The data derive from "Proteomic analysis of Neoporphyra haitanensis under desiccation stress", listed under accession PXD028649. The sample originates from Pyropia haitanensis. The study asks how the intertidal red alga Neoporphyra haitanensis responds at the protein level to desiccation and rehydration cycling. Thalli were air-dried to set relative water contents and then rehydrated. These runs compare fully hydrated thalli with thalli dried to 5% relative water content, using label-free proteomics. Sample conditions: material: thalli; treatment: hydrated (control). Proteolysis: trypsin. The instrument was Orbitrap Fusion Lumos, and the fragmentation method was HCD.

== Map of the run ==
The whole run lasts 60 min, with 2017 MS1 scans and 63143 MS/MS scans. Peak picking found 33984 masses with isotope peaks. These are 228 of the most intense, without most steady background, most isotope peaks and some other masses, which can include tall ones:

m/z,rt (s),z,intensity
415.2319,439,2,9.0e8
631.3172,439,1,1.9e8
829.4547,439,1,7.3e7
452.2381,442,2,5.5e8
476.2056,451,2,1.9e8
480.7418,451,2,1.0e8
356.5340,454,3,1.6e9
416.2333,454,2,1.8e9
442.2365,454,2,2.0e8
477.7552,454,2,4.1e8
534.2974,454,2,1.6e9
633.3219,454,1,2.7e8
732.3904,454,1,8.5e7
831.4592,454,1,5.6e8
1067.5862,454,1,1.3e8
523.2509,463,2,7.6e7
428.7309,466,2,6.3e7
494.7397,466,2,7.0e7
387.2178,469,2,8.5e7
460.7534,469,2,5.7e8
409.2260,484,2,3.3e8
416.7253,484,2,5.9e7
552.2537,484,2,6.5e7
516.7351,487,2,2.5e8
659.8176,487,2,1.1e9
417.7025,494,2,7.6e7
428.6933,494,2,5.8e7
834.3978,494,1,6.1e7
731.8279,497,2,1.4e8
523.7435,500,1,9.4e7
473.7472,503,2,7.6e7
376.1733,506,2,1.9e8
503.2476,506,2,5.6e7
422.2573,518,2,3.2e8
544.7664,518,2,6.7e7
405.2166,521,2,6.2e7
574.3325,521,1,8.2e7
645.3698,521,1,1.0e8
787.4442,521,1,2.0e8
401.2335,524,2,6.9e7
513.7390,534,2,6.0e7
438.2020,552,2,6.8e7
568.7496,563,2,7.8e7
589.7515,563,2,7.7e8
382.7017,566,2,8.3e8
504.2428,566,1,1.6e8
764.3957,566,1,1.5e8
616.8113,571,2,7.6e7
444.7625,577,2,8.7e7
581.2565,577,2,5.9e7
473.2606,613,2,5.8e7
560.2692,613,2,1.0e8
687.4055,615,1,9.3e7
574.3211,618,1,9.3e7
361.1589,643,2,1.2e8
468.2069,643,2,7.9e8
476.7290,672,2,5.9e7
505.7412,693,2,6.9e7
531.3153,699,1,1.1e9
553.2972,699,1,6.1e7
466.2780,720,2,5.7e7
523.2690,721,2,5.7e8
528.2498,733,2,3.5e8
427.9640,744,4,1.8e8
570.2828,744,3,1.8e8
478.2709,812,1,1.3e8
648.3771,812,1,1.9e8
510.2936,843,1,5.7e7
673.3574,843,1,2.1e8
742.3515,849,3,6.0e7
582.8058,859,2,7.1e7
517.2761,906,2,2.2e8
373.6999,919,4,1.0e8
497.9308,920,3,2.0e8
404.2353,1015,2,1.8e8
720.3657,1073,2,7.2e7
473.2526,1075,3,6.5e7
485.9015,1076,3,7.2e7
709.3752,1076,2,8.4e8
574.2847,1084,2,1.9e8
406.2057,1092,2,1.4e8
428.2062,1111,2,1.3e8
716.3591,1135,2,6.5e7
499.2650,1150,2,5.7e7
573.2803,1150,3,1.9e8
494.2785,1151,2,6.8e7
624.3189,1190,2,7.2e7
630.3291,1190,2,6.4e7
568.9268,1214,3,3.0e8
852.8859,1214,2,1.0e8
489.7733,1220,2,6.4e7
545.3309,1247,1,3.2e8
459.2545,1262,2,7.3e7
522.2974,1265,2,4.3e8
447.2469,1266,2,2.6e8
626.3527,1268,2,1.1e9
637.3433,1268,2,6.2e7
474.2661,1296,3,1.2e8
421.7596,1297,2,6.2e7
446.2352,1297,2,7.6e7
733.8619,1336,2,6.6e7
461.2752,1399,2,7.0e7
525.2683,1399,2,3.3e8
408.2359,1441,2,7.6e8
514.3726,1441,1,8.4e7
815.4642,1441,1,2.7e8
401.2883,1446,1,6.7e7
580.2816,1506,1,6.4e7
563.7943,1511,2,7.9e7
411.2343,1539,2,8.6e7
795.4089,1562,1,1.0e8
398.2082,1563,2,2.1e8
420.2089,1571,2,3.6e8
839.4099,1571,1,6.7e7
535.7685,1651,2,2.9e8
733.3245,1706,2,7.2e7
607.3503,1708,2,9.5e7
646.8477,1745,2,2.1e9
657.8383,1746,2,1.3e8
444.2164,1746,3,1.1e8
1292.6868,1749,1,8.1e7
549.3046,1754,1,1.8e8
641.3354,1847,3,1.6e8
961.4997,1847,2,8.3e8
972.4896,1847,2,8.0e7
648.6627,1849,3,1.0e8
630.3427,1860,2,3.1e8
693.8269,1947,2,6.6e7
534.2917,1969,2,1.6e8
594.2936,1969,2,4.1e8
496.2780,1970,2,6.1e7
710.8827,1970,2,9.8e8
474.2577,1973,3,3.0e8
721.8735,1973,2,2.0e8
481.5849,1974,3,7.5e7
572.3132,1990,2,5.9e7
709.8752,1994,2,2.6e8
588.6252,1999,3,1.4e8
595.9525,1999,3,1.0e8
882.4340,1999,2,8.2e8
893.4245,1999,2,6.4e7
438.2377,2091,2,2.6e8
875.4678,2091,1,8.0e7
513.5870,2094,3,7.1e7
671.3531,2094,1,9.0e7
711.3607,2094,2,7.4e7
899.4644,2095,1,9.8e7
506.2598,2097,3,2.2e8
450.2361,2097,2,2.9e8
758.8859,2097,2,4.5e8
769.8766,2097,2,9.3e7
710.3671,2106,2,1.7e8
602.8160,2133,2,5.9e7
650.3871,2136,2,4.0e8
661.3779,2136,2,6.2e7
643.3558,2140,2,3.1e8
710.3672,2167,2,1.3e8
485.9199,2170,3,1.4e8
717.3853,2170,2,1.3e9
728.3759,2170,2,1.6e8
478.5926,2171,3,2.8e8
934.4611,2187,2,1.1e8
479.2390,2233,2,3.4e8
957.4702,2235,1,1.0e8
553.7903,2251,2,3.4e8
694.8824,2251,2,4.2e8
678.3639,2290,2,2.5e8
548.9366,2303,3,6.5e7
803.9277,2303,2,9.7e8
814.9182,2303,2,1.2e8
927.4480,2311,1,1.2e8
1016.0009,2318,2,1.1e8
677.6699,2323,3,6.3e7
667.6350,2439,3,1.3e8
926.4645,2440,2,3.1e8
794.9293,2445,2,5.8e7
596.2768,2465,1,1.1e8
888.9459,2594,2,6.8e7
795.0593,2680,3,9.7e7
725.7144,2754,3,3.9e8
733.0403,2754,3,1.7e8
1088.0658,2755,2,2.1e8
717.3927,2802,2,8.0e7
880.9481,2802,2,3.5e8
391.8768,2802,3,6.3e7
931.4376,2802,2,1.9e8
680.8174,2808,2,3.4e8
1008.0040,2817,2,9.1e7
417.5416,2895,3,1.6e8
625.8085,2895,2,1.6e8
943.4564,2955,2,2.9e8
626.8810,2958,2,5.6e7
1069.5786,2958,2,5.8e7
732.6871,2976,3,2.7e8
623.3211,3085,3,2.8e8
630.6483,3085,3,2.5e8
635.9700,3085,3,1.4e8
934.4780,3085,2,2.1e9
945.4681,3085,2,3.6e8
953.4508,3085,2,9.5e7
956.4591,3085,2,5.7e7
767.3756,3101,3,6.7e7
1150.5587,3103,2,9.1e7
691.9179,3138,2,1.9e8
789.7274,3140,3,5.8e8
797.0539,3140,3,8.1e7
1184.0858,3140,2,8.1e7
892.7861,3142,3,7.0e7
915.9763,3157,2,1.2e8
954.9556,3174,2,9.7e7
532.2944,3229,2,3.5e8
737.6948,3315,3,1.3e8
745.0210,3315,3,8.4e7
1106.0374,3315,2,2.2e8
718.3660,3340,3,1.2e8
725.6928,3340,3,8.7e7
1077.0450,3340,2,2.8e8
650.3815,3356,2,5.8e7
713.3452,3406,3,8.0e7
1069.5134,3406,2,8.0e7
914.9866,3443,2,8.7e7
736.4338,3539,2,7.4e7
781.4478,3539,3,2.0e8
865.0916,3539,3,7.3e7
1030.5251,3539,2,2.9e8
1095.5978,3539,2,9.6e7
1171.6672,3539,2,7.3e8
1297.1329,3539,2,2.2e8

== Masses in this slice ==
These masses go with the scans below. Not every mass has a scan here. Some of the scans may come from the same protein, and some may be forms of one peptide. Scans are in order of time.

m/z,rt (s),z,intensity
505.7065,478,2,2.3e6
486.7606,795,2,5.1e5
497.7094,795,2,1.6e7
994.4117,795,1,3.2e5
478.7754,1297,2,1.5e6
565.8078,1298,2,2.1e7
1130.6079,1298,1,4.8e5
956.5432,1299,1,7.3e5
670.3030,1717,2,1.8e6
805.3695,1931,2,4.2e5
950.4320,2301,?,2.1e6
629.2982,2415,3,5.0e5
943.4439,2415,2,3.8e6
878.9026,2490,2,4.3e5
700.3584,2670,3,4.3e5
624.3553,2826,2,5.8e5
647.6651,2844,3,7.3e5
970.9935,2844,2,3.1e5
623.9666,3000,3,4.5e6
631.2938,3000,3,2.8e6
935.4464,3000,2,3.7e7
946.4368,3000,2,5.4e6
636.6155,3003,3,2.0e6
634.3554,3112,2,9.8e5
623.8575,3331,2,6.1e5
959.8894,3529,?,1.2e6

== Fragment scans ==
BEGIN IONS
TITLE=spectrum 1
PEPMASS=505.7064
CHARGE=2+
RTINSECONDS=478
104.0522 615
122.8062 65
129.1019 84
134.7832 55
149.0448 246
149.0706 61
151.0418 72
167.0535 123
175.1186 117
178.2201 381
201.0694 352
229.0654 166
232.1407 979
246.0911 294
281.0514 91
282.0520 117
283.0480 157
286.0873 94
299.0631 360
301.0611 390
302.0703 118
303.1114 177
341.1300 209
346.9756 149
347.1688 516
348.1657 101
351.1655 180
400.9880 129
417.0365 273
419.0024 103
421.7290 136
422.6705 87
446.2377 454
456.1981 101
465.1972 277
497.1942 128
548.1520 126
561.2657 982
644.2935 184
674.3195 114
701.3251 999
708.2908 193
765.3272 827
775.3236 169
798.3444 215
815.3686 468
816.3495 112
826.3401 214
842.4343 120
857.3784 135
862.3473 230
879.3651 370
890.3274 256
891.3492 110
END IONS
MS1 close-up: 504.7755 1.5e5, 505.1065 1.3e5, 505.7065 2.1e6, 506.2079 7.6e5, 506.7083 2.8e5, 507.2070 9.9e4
Fragment matches: 104.0522 immonium M, 175.1186 y1, 229.0654 b2-NH3, 232.1407 y2, 246.0911 b2, 286.0873 b3-NH3, 303.1114 b3, 347.1688 y3, 446.2377 y4, 497.1942 parent-NH3++, 548.1520 b5-NH3, 561.2657 y5, 701.3251 y7-CH4SO, 708.2908 y6, 765.3272 y7, 815.3686 y8-CH4SO, 862.3473 y8-NH3, 879.3651 y8
Best hit: MNGM[Oxidation]DVDGR
Conf.: 99%

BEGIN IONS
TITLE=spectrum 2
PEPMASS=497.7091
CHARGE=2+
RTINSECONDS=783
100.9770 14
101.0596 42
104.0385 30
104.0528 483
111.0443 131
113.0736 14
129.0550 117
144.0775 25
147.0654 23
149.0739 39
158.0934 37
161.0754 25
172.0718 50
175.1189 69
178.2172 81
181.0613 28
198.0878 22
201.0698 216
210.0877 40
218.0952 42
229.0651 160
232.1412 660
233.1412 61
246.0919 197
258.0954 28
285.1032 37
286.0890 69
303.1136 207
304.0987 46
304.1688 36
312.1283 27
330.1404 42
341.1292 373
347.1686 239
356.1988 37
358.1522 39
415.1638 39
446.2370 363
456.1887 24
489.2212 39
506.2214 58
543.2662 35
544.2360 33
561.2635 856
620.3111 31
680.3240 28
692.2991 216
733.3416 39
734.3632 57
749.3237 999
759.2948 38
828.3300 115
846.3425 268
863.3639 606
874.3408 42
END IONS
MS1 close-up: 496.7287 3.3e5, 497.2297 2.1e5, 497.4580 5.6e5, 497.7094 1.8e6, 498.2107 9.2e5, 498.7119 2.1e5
Compared with scan 1, this peptide measures about 15.99 Da lighter. The peaks in common include that scan's b2, b3, y1, y2, y3, y4 and y5. Shifted by that mass: that scan's y6 to 692.2991, y7 to 749.3237, y8 to 863.3639.
Fragment matches: 104.0528 immonium M, 144.0775 int NG-CO, 158.0934 y1-NH3, 172.0718 int NG, 175.1189 y1, 218.0952 a2, 229.0651 b2-NH3, 232.1412 y2, 246.0919 b2, 285.1032 b3-H2O, 286.0890 b3-NH3, 303.1136 b3, 304.0987 int GMD, 330.1404 y3-NH3, 347.1686 y3, 446.2370 y4, 544.2360 y5-NH3, 561.2635 y5, 692.2991 y6, 749.3237 y7, 846.3425 y8-NH3, 863.3639 y8
Best hit: MNGMDVDGR
Conf.: 99%

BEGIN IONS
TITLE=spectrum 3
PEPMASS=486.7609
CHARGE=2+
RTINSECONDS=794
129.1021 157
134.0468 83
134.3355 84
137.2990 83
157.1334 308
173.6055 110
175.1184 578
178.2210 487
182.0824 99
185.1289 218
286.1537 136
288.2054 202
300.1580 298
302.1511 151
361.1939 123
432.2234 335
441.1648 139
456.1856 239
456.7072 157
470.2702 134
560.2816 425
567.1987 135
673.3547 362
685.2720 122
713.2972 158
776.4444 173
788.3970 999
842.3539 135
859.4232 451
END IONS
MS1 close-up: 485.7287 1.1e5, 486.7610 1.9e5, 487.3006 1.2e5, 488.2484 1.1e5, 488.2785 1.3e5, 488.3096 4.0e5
Fragment matches: 157.1334 a2, 175.1184 y1, 185.1289 b2, 286.1537 y2-H2O, 300.1580 b3, 432.2234 y4, 560.2816 y5, 673.3547 y6, 788.3970 y7, 859.4232 y8
Best hit: LADLQAGER
Conf.: 99%

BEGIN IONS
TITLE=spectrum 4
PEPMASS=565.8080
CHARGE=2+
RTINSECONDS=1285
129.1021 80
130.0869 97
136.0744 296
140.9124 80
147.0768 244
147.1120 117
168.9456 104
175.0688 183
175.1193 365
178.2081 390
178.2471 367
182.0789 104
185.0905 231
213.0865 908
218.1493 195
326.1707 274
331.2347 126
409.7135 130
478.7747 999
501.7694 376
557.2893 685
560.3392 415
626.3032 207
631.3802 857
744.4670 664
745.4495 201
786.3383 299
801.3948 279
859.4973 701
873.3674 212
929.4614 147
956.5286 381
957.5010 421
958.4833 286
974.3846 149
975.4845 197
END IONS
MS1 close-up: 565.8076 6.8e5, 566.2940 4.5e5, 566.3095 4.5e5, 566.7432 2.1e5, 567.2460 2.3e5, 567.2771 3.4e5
Fragment matches: 129.1021 y1-H2O, 130.0869 y1-NH3, 147.0768 a2, 147.1120 y1, 175.0688 b2, 185.0905 int SP, 213.0865 int PD, 218.1493 y2, 326.1707 int PDL, 331.2347 y3, 478.7747 y10++, 557.2893 parent-NH3++, 560.3392 y6, 631.3802 y7, 744.4670 y8, 859.4973 y9, 956.5286 y10
Best hit: SSPDLASAAIAK
Conf.: 99%

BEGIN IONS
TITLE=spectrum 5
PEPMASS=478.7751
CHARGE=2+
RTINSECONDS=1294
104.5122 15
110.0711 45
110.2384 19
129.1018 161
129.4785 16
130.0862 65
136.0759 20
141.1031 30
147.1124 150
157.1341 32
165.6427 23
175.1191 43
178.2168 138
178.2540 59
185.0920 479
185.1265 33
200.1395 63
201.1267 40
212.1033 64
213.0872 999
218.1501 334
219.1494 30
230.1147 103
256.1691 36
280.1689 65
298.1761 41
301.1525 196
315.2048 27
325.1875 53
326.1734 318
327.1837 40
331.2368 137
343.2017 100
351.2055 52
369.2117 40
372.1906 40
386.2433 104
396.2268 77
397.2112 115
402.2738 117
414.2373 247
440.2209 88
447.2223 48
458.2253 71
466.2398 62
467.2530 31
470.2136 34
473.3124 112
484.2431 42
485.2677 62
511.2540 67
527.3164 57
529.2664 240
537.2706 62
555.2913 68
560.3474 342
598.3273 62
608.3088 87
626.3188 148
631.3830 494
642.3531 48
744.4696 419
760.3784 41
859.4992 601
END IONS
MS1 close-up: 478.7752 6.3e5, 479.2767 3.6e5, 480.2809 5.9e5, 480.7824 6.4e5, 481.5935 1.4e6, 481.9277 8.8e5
Relative to scan 4, this peptide measures about 174.07 Da lighter. The two peak together, so the shorter may have broken off the longer in the ion source. Shared peaks include that scan's y1, y2, y3, y6, y7, y8 and y9.
Fragment matches: 129.1018 y1-H2O, 130.0862 y1-NH3, 147.1124 y1, 185.0920 a2, 200.1395 y2-H2O, 201.1267 y2-NH3, 212.1033 int ASA-H2O, 213.0872 b2, 218.1501 y2, 230.1147 int ASA, 256.1691 int AAI, 298.1761 a3, 301.1525 int ASAA, 326.1734 b3, 331.2368 y3, 343.2017 int LASA, 397.2112 b4, 402.2738 y4, 473.3124 y5, 484.2431 b5, 537.2706 b6-H2O, 560.3474 y6, 598.3273 a7, 608.3088 b7-H2O, 626.3188 b7, 631.3830 y7, 744.4696 y8, 859.4992 y9
Best hit: PDLASAAIAK
Conf.: 99%

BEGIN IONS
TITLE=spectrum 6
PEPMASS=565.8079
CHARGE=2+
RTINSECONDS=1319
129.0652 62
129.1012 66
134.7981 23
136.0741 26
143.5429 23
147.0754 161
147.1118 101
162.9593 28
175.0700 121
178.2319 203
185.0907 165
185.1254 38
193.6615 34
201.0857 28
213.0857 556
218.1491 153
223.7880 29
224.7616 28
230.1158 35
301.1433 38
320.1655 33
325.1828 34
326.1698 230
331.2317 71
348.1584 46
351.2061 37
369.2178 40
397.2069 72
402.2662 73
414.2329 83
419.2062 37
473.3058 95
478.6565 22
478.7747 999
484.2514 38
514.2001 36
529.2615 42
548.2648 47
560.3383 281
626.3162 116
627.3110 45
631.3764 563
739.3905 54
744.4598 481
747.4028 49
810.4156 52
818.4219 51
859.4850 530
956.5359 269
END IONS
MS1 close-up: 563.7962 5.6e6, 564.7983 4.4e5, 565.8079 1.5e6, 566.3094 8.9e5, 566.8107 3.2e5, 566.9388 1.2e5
The same precursor as scan 4. Recurring here: that scan's y2, y3, y6, y7, y8, y9, y10 and y10++.
Fragment matches: 129.1012 y1-H2O, 147.0754 a2, 147.1118 y1, 175.0700 b2, 185.0907 int SP, 213.0857 int PD, 218.1491 y2, 326.1698 int PDL, 331.2317 y3, 397.2069 int PDLA, 402.2662 y4, 473.3058 y5, 478.7747 y10++, 560.3383 y6, 631.3764 y7, 744.4598 y8, 859.4850 y9, 956.5359 y10
Best hit: SSPDLASAAIAK
Conf.: 99%

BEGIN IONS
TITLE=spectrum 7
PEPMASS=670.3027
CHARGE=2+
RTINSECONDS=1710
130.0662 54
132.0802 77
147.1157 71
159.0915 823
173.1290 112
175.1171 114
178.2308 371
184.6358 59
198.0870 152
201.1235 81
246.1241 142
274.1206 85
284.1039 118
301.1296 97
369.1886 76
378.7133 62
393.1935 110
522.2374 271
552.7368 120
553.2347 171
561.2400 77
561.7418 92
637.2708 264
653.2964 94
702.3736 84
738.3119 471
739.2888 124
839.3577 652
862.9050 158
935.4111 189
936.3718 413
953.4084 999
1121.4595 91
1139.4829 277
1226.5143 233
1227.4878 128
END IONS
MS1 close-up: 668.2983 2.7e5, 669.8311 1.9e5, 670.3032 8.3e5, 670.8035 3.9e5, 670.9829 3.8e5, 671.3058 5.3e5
Fragment matches: 159.0915 immonium W, 173.1290 a2, 175.1171 y1, 201.1235 b2, 246.1241 int SW-CO, 274.1206 int SW, 301.1296 int WN, 369.1886 b3-H2O, 393.1935 y3, 522.2374 y4, 561.2400 y9-H2O++, 561.7418 y9-H2O++ 13C, 637.2708 y5, 738.3119 y6, 839.3577 y7, 936.3718 y8-NH3, 953.4084 y8, 1121.4595 y9-H2O, 1139.4829 y9, 1226.5143 y10
Best hit: LSWNTTDESMR
Conf.: 99%

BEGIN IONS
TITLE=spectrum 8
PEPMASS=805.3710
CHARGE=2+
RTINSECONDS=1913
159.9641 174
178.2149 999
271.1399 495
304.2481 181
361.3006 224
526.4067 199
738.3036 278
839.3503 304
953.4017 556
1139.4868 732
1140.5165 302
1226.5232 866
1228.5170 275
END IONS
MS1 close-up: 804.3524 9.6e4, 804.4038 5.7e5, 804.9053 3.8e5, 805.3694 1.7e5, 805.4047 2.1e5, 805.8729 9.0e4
Relative to scan 7, this peptide measures about 270.14 Da heavier. Shared peaks include scan 7's y6, y7, y8, y9 and y10.
Fragment matches: 271.1399 b3, 738.3036 y6, 839.3503 y7, 953.4017 y8, 1139.4868 y9, 1226.5232 y10
Best hit: VGNLSWNTTDESMR
Conf.: 90%

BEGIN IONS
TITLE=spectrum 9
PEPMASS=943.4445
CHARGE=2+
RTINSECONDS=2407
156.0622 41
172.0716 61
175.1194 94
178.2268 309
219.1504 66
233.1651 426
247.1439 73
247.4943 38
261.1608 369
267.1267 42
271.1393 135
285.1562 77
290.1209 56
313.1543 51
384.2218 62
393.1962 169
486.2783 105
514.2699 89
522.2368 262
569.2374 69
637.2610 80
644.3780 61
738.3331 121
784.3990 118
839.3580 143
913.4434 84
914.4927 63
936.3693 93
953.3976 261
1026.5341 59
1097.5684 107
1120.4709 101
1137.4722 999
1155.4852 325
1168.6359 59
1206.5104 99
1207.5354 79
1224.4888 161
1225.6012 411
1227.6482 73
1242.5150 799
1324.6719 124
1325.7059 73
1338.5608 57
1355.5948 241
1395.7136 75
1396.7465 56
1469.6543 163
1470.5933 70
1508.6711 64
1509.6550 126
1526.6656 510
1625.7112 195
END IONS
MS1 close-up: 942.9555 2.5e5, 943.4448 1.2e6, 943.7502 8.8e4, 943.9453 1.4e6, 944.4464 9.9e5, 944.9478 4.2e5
Relative to scan 7, the neutral mass is about 546.28 Da heavier. The peaks in common include scan 7's y1, y3, y4, y5, y7 and y8.
Fragment matches: 172.0716 int GN, 175.1194 y1, 219.1504 int FV-CO, 233.1651 a2, 247.1439 int FV, 261.1608 b2, 271.1393 int VGN, 285.1562 int GNL, 393.1962 y3, 514.2699 b5-NH3, 522.2368 y4, 569.2374 y9-H2O++, 637.2610 y5, 644.3780 b6, 839.3580 y7, 936.3693 y8-NH3, 953.3976 y8, 1137.4722 y9-H2O, 1155.4852 y9, 1224.4888 y10-H2O, 1242.5150 y10, 1338.5608 y11-NH3, 1355.5948 y11, 1469.6543 y12, 1508.6711 y13-H2O, 1509.6550 y13-NH3, 1526.6656 y13, 1625.7112 y14
Best hit: LFVGNLSW[Oxidation]NTTDESMR
Conf.: 99%

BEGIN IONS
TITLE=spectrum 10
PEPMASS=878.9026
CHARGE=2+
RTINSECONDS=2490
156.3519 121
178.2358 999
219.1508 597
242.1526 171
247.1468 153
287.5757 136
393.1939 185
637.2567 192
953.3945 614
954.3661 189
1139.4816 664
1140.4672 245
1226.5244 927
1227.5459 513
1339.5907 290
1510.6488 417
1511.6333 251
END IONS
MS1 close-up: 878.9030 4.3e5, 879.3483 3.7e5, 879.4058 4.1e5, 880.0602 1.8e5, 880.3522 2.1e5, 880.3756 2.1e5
Relative to scan 8, the neutral mass is about 147.06 Da heavier. Recurring here: that scan's y8, y9 and y10.
Fragment matches: 219.1508 a2, 247.1468 b2, 393.1939 y3, 637.2567 y5, 953.3945 y8, 1139.4816 y9, 1226.5244 y10, 1339.5907 y11, 1510.6488 y13
Best hit: FVGNLSWNTTDESMR
Conf.: 99%

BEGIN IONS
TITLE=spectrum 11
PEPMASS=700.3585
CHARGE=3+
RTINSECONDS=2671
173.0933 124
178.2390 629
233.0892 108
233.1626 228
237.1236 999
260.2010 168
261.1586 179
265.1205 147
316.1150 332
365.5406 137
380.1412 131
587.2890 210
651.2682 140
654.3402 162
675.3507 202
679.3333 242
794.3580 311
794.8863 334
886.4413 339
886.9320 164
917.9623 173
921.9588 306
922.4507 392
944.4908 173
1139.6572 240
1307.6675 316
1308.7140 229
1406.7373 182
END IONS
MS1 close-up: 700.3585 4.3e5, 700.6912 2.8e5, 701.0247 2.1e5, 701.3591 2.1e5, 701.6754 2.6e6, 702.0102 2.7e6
Fragment matches: 237.1236 a2, 380.1412 b3, 654.3402 y12++, 917.9623 y17++, 1307.6675 y12, 1406.7373 y13
Best hit: TYDAELVGYDADKDIAVLK
Conf.: 90%

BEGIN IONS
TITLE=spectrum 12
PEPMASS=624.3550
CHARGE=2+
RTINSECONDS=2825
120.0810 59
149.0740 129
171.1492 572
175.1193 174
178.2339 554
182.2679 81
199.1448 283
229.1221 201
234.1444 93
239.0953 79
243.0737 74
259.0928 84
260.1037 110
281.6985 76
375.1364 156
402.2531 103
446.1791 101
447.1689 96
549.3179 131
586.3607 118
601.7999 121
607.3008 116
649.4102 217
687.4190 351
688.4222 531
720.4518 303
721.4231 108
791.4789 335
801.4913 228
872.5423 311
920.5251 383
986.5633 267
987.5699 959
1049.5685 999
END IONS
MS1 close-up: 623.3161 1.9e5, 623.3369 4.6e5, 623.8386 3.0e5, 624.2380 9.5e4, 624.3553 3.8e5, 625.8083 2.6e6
Fragment matches: 120.0810 immonium F, 171.1492 a2, 175.1193 y1, 199.1448 b2, 649.4102 y5, 720.4518 y6, 791.4789 y7, 920.5251 y8, 1049.5685 y9
Best hit: VVEEAATFLLR
Conf.: 98%

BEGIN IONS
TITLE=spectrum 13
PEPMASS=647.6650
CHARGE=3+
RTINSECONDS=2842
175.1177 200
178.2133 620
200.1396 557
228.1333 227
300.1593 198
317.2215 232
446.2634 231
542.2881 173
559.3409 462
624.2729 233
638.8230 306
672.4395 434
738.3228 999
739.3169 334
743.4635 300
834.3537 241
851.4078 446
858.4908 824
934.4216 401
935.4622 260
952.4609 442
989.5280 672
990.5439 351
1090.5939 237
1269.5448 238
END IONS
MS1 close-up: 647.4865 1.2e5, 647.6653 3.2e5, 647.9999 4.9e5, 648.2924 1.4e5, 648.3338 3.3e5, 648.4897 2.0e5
Fragment matches: 200.1396 a2, 228.1333 b2, 317.2215 y3, 446.2634 y4, 559.3409 y5, 624.2729 b6, 672.4395 y6, 738.3228 b7, 743.4635 y7, 851.4078 b8, 858.4908 y8, 934.4216 b9-H2O, 952.4609 b9, 989.5280 y9, 1090.5939 y10, 1269.5448 b12
Best hit: NIAH[Oxidation]DGNLTMDAIIEVAK
Conf.: 99%

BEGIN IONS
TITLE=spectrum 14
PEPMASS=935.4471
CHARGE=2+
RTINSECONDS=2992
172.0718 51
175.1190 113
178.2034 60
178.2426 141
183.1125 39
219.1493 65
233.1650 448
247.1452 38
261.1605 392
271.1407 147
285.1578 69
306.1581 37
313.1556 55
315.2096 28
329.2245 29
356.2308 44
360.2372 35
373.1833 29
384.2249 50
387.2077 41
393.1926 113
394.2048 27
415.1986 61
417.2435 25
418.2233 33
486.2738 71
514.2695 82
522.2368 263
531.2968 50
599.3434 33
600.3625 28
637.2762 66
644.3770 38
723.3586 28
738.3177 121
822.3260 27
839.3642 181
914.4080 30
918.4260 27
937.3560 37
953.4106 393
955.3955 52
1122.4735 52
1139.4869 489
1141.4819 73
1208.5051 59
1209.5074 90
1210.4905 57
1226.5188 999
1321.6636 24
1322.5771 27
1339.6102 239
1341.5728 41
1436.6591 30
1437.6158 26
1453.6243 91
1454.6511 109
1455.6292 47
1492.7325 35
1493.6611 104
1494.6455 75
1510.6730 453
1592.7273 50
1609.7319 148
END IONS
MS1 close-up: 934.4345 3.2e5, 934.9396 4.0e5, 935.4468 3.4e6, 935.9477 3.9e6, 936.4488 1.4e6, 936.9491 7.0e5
Relative to scan 9, the neutral mass is about 15.99 Da lighter. The peaks in common include scan 9's b2, b6, y1, y3, y4, y5, y7 and y8. Moved by the same mass: scan 9's y9 to 1139.4869, y10 to 1226.5188, y11 to 1339.6102, y13 to 1510.6730, y14 to 1609.7319.
Fragment matches: 172.0718 int GN, 175.1190 y1, 219.1493 int FV-CO, 233.1650 a2, 247.1452 int FV, 261.1605 b2, 271.1407 int VGN, 285.1578 int GNL, 306.1581 y2, 360.2372 b3, 384.2249 int VGNL, 387.2077 int LSW, 393.1926 y3, 417.2435 b4, 514.2695 b5-NH3, 522.2368 y4, 531.2968 b5, 637.2762 y5, 644.3770 b6, 738.3177 y6, 822.3260 y7-NH3, 839.3642 y7, 953.4106 y8, 1122.4735 y9-NH3, 1139.4869 y9, 1208.5051 y10-H2O, 1209.5074 y10-NH3, 1226.5188 y10, 1322.5771 y11-NH3, 1339.6102 y11, 1453.6243 y12, 1493.6611 y13-NH3, 1510.6730 y13, 1592.7273 y14-NH3, 1609.7319 y14
Best hit: LFVGNLSWNTTDESMR
Conf.: 99%

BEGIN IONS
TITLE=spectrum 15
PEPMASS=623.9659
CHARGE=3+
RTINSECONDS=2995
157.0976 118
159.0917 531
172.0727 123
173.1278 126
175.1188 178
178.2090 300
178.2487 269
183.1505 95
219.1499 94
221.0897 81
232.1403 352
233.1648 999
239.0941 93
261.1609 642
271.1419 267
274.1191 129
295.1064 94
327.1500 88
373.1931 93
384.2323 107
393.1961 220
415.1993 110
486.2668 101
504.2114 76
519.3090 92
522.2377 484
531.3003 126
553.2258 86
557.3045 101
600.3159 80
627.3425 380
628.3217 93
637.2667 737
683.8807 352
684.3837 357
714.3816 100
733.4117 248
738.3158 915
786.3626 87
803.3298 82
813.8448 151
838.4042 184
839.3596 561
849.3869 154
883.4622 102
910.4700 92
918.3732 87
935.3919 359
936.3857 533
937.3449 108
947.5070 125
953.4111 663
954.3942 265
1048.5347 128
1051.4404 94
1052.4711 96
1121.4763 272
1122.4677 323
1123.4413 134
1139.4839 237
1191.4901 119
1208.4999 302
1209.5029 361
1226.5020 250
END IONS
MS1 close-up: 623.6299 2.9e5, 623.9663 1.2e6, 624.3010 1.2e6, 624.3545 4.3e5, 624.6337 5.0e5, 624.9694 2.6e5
Same neutral mass as scan 14, in a different charge state and at about the same time. Shared peaks include scan 14's y3, y4, y5, y6, y7, y8, y9 and y10.
Fragment matches: 157.0976 int VG, 159.0917 immonium W, 172.0727 int GN, 175.1188 y1, 233.1648 a2, 261.1609 b2, 271.1419 int VGN, 274.1191 int SW, 393.1961 y3, 522.2377 y4, 531.3003 b5, 627.3425 b6-NH3, 637.2667 y5, 714.3816 b7-NH3, 738.3158 y6, 839.3596 y7, 935.3919 y8-H2O, 936.3857 y8-NH3, 953.4111 y8, 1121.4763 y9-H2O, 1122.4677 y9-NH3, 1139.4839 y9, 1208.4999 y10-H2O, 1209.5029 y10-NH3, 1226.5020 y10
Best hit: LFVGNLSWNTTDESMR
Conf.: 99%

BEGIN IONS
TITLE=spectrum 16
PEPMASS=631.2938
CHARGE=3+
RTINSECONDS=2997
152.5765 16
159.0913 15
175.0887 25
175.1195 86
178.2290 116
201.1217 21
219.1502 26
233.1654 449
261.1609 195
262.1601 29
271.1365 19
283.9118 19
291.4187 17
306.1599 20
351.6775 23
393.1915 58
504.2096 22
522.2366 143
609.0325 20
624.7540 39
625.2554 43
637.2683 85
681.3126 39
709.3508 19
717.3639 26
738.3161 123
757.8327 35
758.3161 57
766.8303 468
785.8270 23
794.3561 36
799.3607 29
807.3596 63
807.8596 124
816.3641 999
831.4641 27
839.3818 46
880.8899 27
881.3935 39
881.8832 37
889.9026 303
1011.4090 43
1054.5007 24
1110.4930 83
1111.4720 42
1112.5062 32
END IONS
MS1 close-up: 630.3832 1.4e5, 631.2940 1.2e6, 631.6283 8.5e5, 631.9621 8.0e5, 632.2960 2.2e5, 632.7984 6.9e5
Against scan 14, this peptide measures about 21.98 Da heavier. Shared peaks include scan 14's b2, y1, y2, y3 and y4.
Fragment matches: 159.0913 immonium W, 175.1195 y1, 233.1654 a2, 261.1609 b2, 306.1599 y2, 393.1915 y3, 522.2366 y4, 624.7540 y10++, 625.2554 y10++ 13C, 738.3161 y12++, 757.8327 y13-H2O++, 758.3161 y13-NH3++, 766.8303 y13++, 807.3596 y14-H2O++, 807.8596 y14-NH3++, 816.3641 y14++, 880.8899 y15-H2O++, 881.3935 y15-NH3++, 889.9026 y15++
Best hit: LFVGNLSWNTTDESMR + a sodium ion in place of a proton (+21.982 Da) (site open)
Conf.: 90%

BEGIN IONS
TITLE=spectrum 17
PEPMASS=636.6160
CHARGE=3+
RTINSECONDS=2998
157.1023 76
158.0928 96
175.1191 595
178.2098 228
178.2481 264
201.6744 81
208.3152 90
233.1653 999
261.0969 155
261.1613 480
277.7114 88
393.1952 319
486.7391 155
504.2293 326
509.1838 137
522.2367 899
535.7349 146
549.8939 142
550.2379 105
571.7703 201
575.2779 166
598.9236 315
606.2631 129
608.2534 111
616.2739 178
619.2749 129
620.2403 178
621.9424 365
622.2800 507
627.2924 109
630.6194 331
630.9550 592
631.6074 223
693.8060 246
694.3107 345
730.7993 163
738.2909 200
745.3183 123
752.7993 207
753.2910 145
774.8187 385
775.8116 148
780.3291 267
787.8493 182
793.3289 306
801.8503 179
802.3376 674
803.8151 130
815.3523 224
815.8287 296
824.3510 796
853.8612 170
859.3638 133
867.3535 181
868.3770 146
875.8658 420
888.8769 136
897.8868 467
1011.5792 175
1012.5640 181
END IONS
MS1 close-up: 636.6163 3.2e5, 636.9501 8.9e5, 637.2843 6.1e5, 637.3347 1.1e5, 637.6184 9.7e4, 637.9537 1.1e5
Fragment matches: 158.0928 y1-NH3, 175.1191 y1, 233.1653 a2, 261.1613 b2, 393.1952 y3, 504.2293 y4-H2O, 522.2367 y4, 598.9236 y15+++, 630.6194 parent-H2O+++, 630.9550 parent-NH3+++, 774.8187 y13++, 815.3523 y14-H2O++, 815.8287 y14-NH3++, 824.3510 y14++, 888.8769 y15-H2O++, 897.8868 y15++
Best hit: LFVGNLSWNTTDESMR and a calcium ion in place of two protons (+37.947 Da), position not fixed by the fragments
Conf.: 40%

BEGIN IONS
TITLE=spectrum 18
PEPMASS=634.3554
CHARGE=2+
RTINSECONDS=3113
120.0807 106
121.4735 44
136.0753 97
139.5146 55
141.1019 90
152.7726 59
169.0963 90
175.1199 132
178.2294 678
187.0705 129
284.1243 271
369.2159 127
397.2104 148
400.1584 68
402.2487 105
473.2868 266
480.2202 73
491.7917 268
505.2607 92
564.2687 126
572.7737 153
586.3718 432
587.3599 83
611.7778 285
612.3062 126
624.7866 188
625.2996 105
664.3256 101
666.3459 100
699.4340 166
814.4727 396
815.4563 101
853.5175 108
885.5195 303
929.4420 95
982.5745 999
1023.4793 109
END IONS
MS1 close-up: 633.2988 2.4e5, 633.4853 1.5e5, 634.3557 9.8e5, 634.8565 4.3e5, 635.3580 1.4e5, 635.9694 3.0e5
Fragment matches: 141.1019 int PA-CO, 169.0963 int PA, 175.1199 y1, 187.0705 b2, 284.1243 int PAD, 397.2104 int PADI, 402.2487 y4, 473.2868 y5, 491.7917 y10++, 586.3718 y6, 885.5195 y9, 982.5745 y10
Best hit: ADVPADILAAVGR
Conf.: 99%

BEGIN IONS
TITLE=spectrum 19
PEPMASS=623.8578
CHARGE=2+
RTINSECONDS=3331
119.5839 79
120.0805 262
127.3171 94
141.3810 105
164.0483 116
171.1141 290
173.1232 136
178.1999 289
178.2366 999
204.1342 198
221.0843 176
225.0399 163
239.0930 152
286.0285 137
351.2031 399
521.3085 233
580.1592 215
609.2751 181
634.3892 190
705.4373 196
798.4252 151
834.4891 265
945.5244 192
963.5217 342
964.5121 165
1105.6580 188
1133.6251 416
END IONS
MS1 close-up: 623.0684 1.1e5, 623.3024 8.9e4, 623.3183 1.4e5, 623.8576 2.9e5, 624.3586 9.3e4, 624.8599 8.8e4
Fragment matches: 120.0805 immonium F, 171.1141 b2, 204.1342 y2, 351.2031 y3, 521.3085 y5, 634.3892 y6, 705.4373 y7, 963.5217 y9, 1133.6251 y11
Best hit: IGIEEAIGIFGK
Conf.: 99%

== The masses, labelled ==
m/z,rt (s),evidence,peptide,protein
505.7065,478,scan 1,MNGM[Oxidation]DVDGR,Uncharacterized protein (A0ACC3BIP5)
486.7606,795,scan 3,LADLQAGER,Uncharacterized protein (A0ACC3BR28)
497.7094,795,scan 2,MNGMDVDGR,Uncharacterized protein (A0ACC3BIP5)
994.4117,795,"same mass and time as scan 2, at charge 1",MNGMDVDGR,Uncharacterized protein (A0ACC3BIP5)
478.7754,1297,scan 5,PDLASAAIAK,Uncharacterized protein (A0ACC3BIP5)
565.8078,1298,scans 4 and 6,SSPDLASAAIAK,Uncharacterized protein (A0ACC3BIP5)
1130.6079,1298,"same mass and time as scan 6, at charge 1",SSPDLASAAIAK,Uncharacterized protein (A0ACC3BIP5)
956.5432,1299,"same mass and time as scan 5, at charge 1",PDLASAAIAK,Uncharacterized protein (A0ACC3BIP5)
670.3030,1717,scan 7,LSWNTTDESMR,Uncharacterized protein (A0ACC3BIP5)
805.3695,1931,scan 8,VGNLSWNTTDESMR,Uncharacterized protein (A0ACC3BIP5)
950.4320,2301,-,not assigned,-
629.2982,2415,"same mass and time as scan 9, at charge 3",LFVGNLSW[Oxidation]NTTDESMR,Uncharacterized protein (A0ACC3BIP5)
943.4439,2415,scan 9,LFVGNLSW[Oxidation]NTTDESMR,Uncharacterized protein (A0ACC3BIP5)
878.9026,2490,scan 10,FVGNLSWNTTDESMR,Uncharacterized protein (A0ACC3BIP5)
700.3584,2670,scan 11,TYDAELVGYDADKDIAVLK,Uncharacterized protein (A0ACC3BR28)
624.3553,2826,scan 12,VVEEAATFLLR,Uncharacterized protein (A0ACC3BYJ8)
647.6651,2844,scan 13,NIAH[Oxidation]DGNLTMDAIIEVAK,Uncharacterized protein (A0ACC3CF17)
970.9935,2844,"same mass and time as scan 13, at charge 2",NIAH[Oxidation]DGNLTMDAIIEVAK,Uncharacterized protein (A0ACC3CF17)
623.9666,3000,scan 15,LFVGNLSWNTTDESMR,Uncharacterized protein (A0ACC3BIP5)
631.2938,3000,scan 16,LFVGNLSWNTTDESMR + a sodium ion in place of a proton (+21.982 Da) (site open),Uncharacterized protein (A0ACC3BIP5)
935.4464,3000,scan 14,LFVGNLSWNTTDESMR,Uncharacterized protein (A0ACC3BIP5)
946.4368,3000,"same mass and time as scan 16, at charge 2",LFVGNLSWNTTDESMR with a sodium ion in place of a proton (+21.982 Da) (unlocalised),Uncharacterized protein (A0ACC3BIP5)
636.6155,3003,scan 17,"LFVGNLSWNTTDESMR, carrying a calcium ion in place of two protons (+37.947 Da) at an undetermined site (only a guess)","Uncharacterized protein (A0ACC3BIP5), if the peptide is right"
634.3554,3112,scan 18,ADVPADILAAVGR,Uncharacterized protein (A0ACC3BYJ8)
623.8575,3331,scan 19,IGIEEAIGIFGK,Uncharacterized protein (A0ACC3BYJ8)
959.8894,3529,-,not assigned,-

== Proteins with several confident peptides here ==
- Scans 1, 2, 4, 5, 6, 7, 8, 9, 10, 14, 15 and 16: 7 peptides of Uncharacterized protein (I4F81_000433, A0ACC3BIP5, Pyropia yezoensis). These scans cover residues 56-71 and 107-127 of its 139 residues. Scan 17 may belong here too.
- Scans 3 and 11: 2 peptides of Uncharacterized protein (I4F81_003035, A0ACC3BR28, Pyropia yezoensis). These scans cover residues 110-118 and 190-208 of its 438 residues.
- Scans 12, 18 and 19: 3 peptides of Uncharacterized protein (I4F81_005246, A0ACC3BYJ8, Pyropia yezoensis). These scans cover residues 223-235, 279-290 and 480-490 of its 517 residues.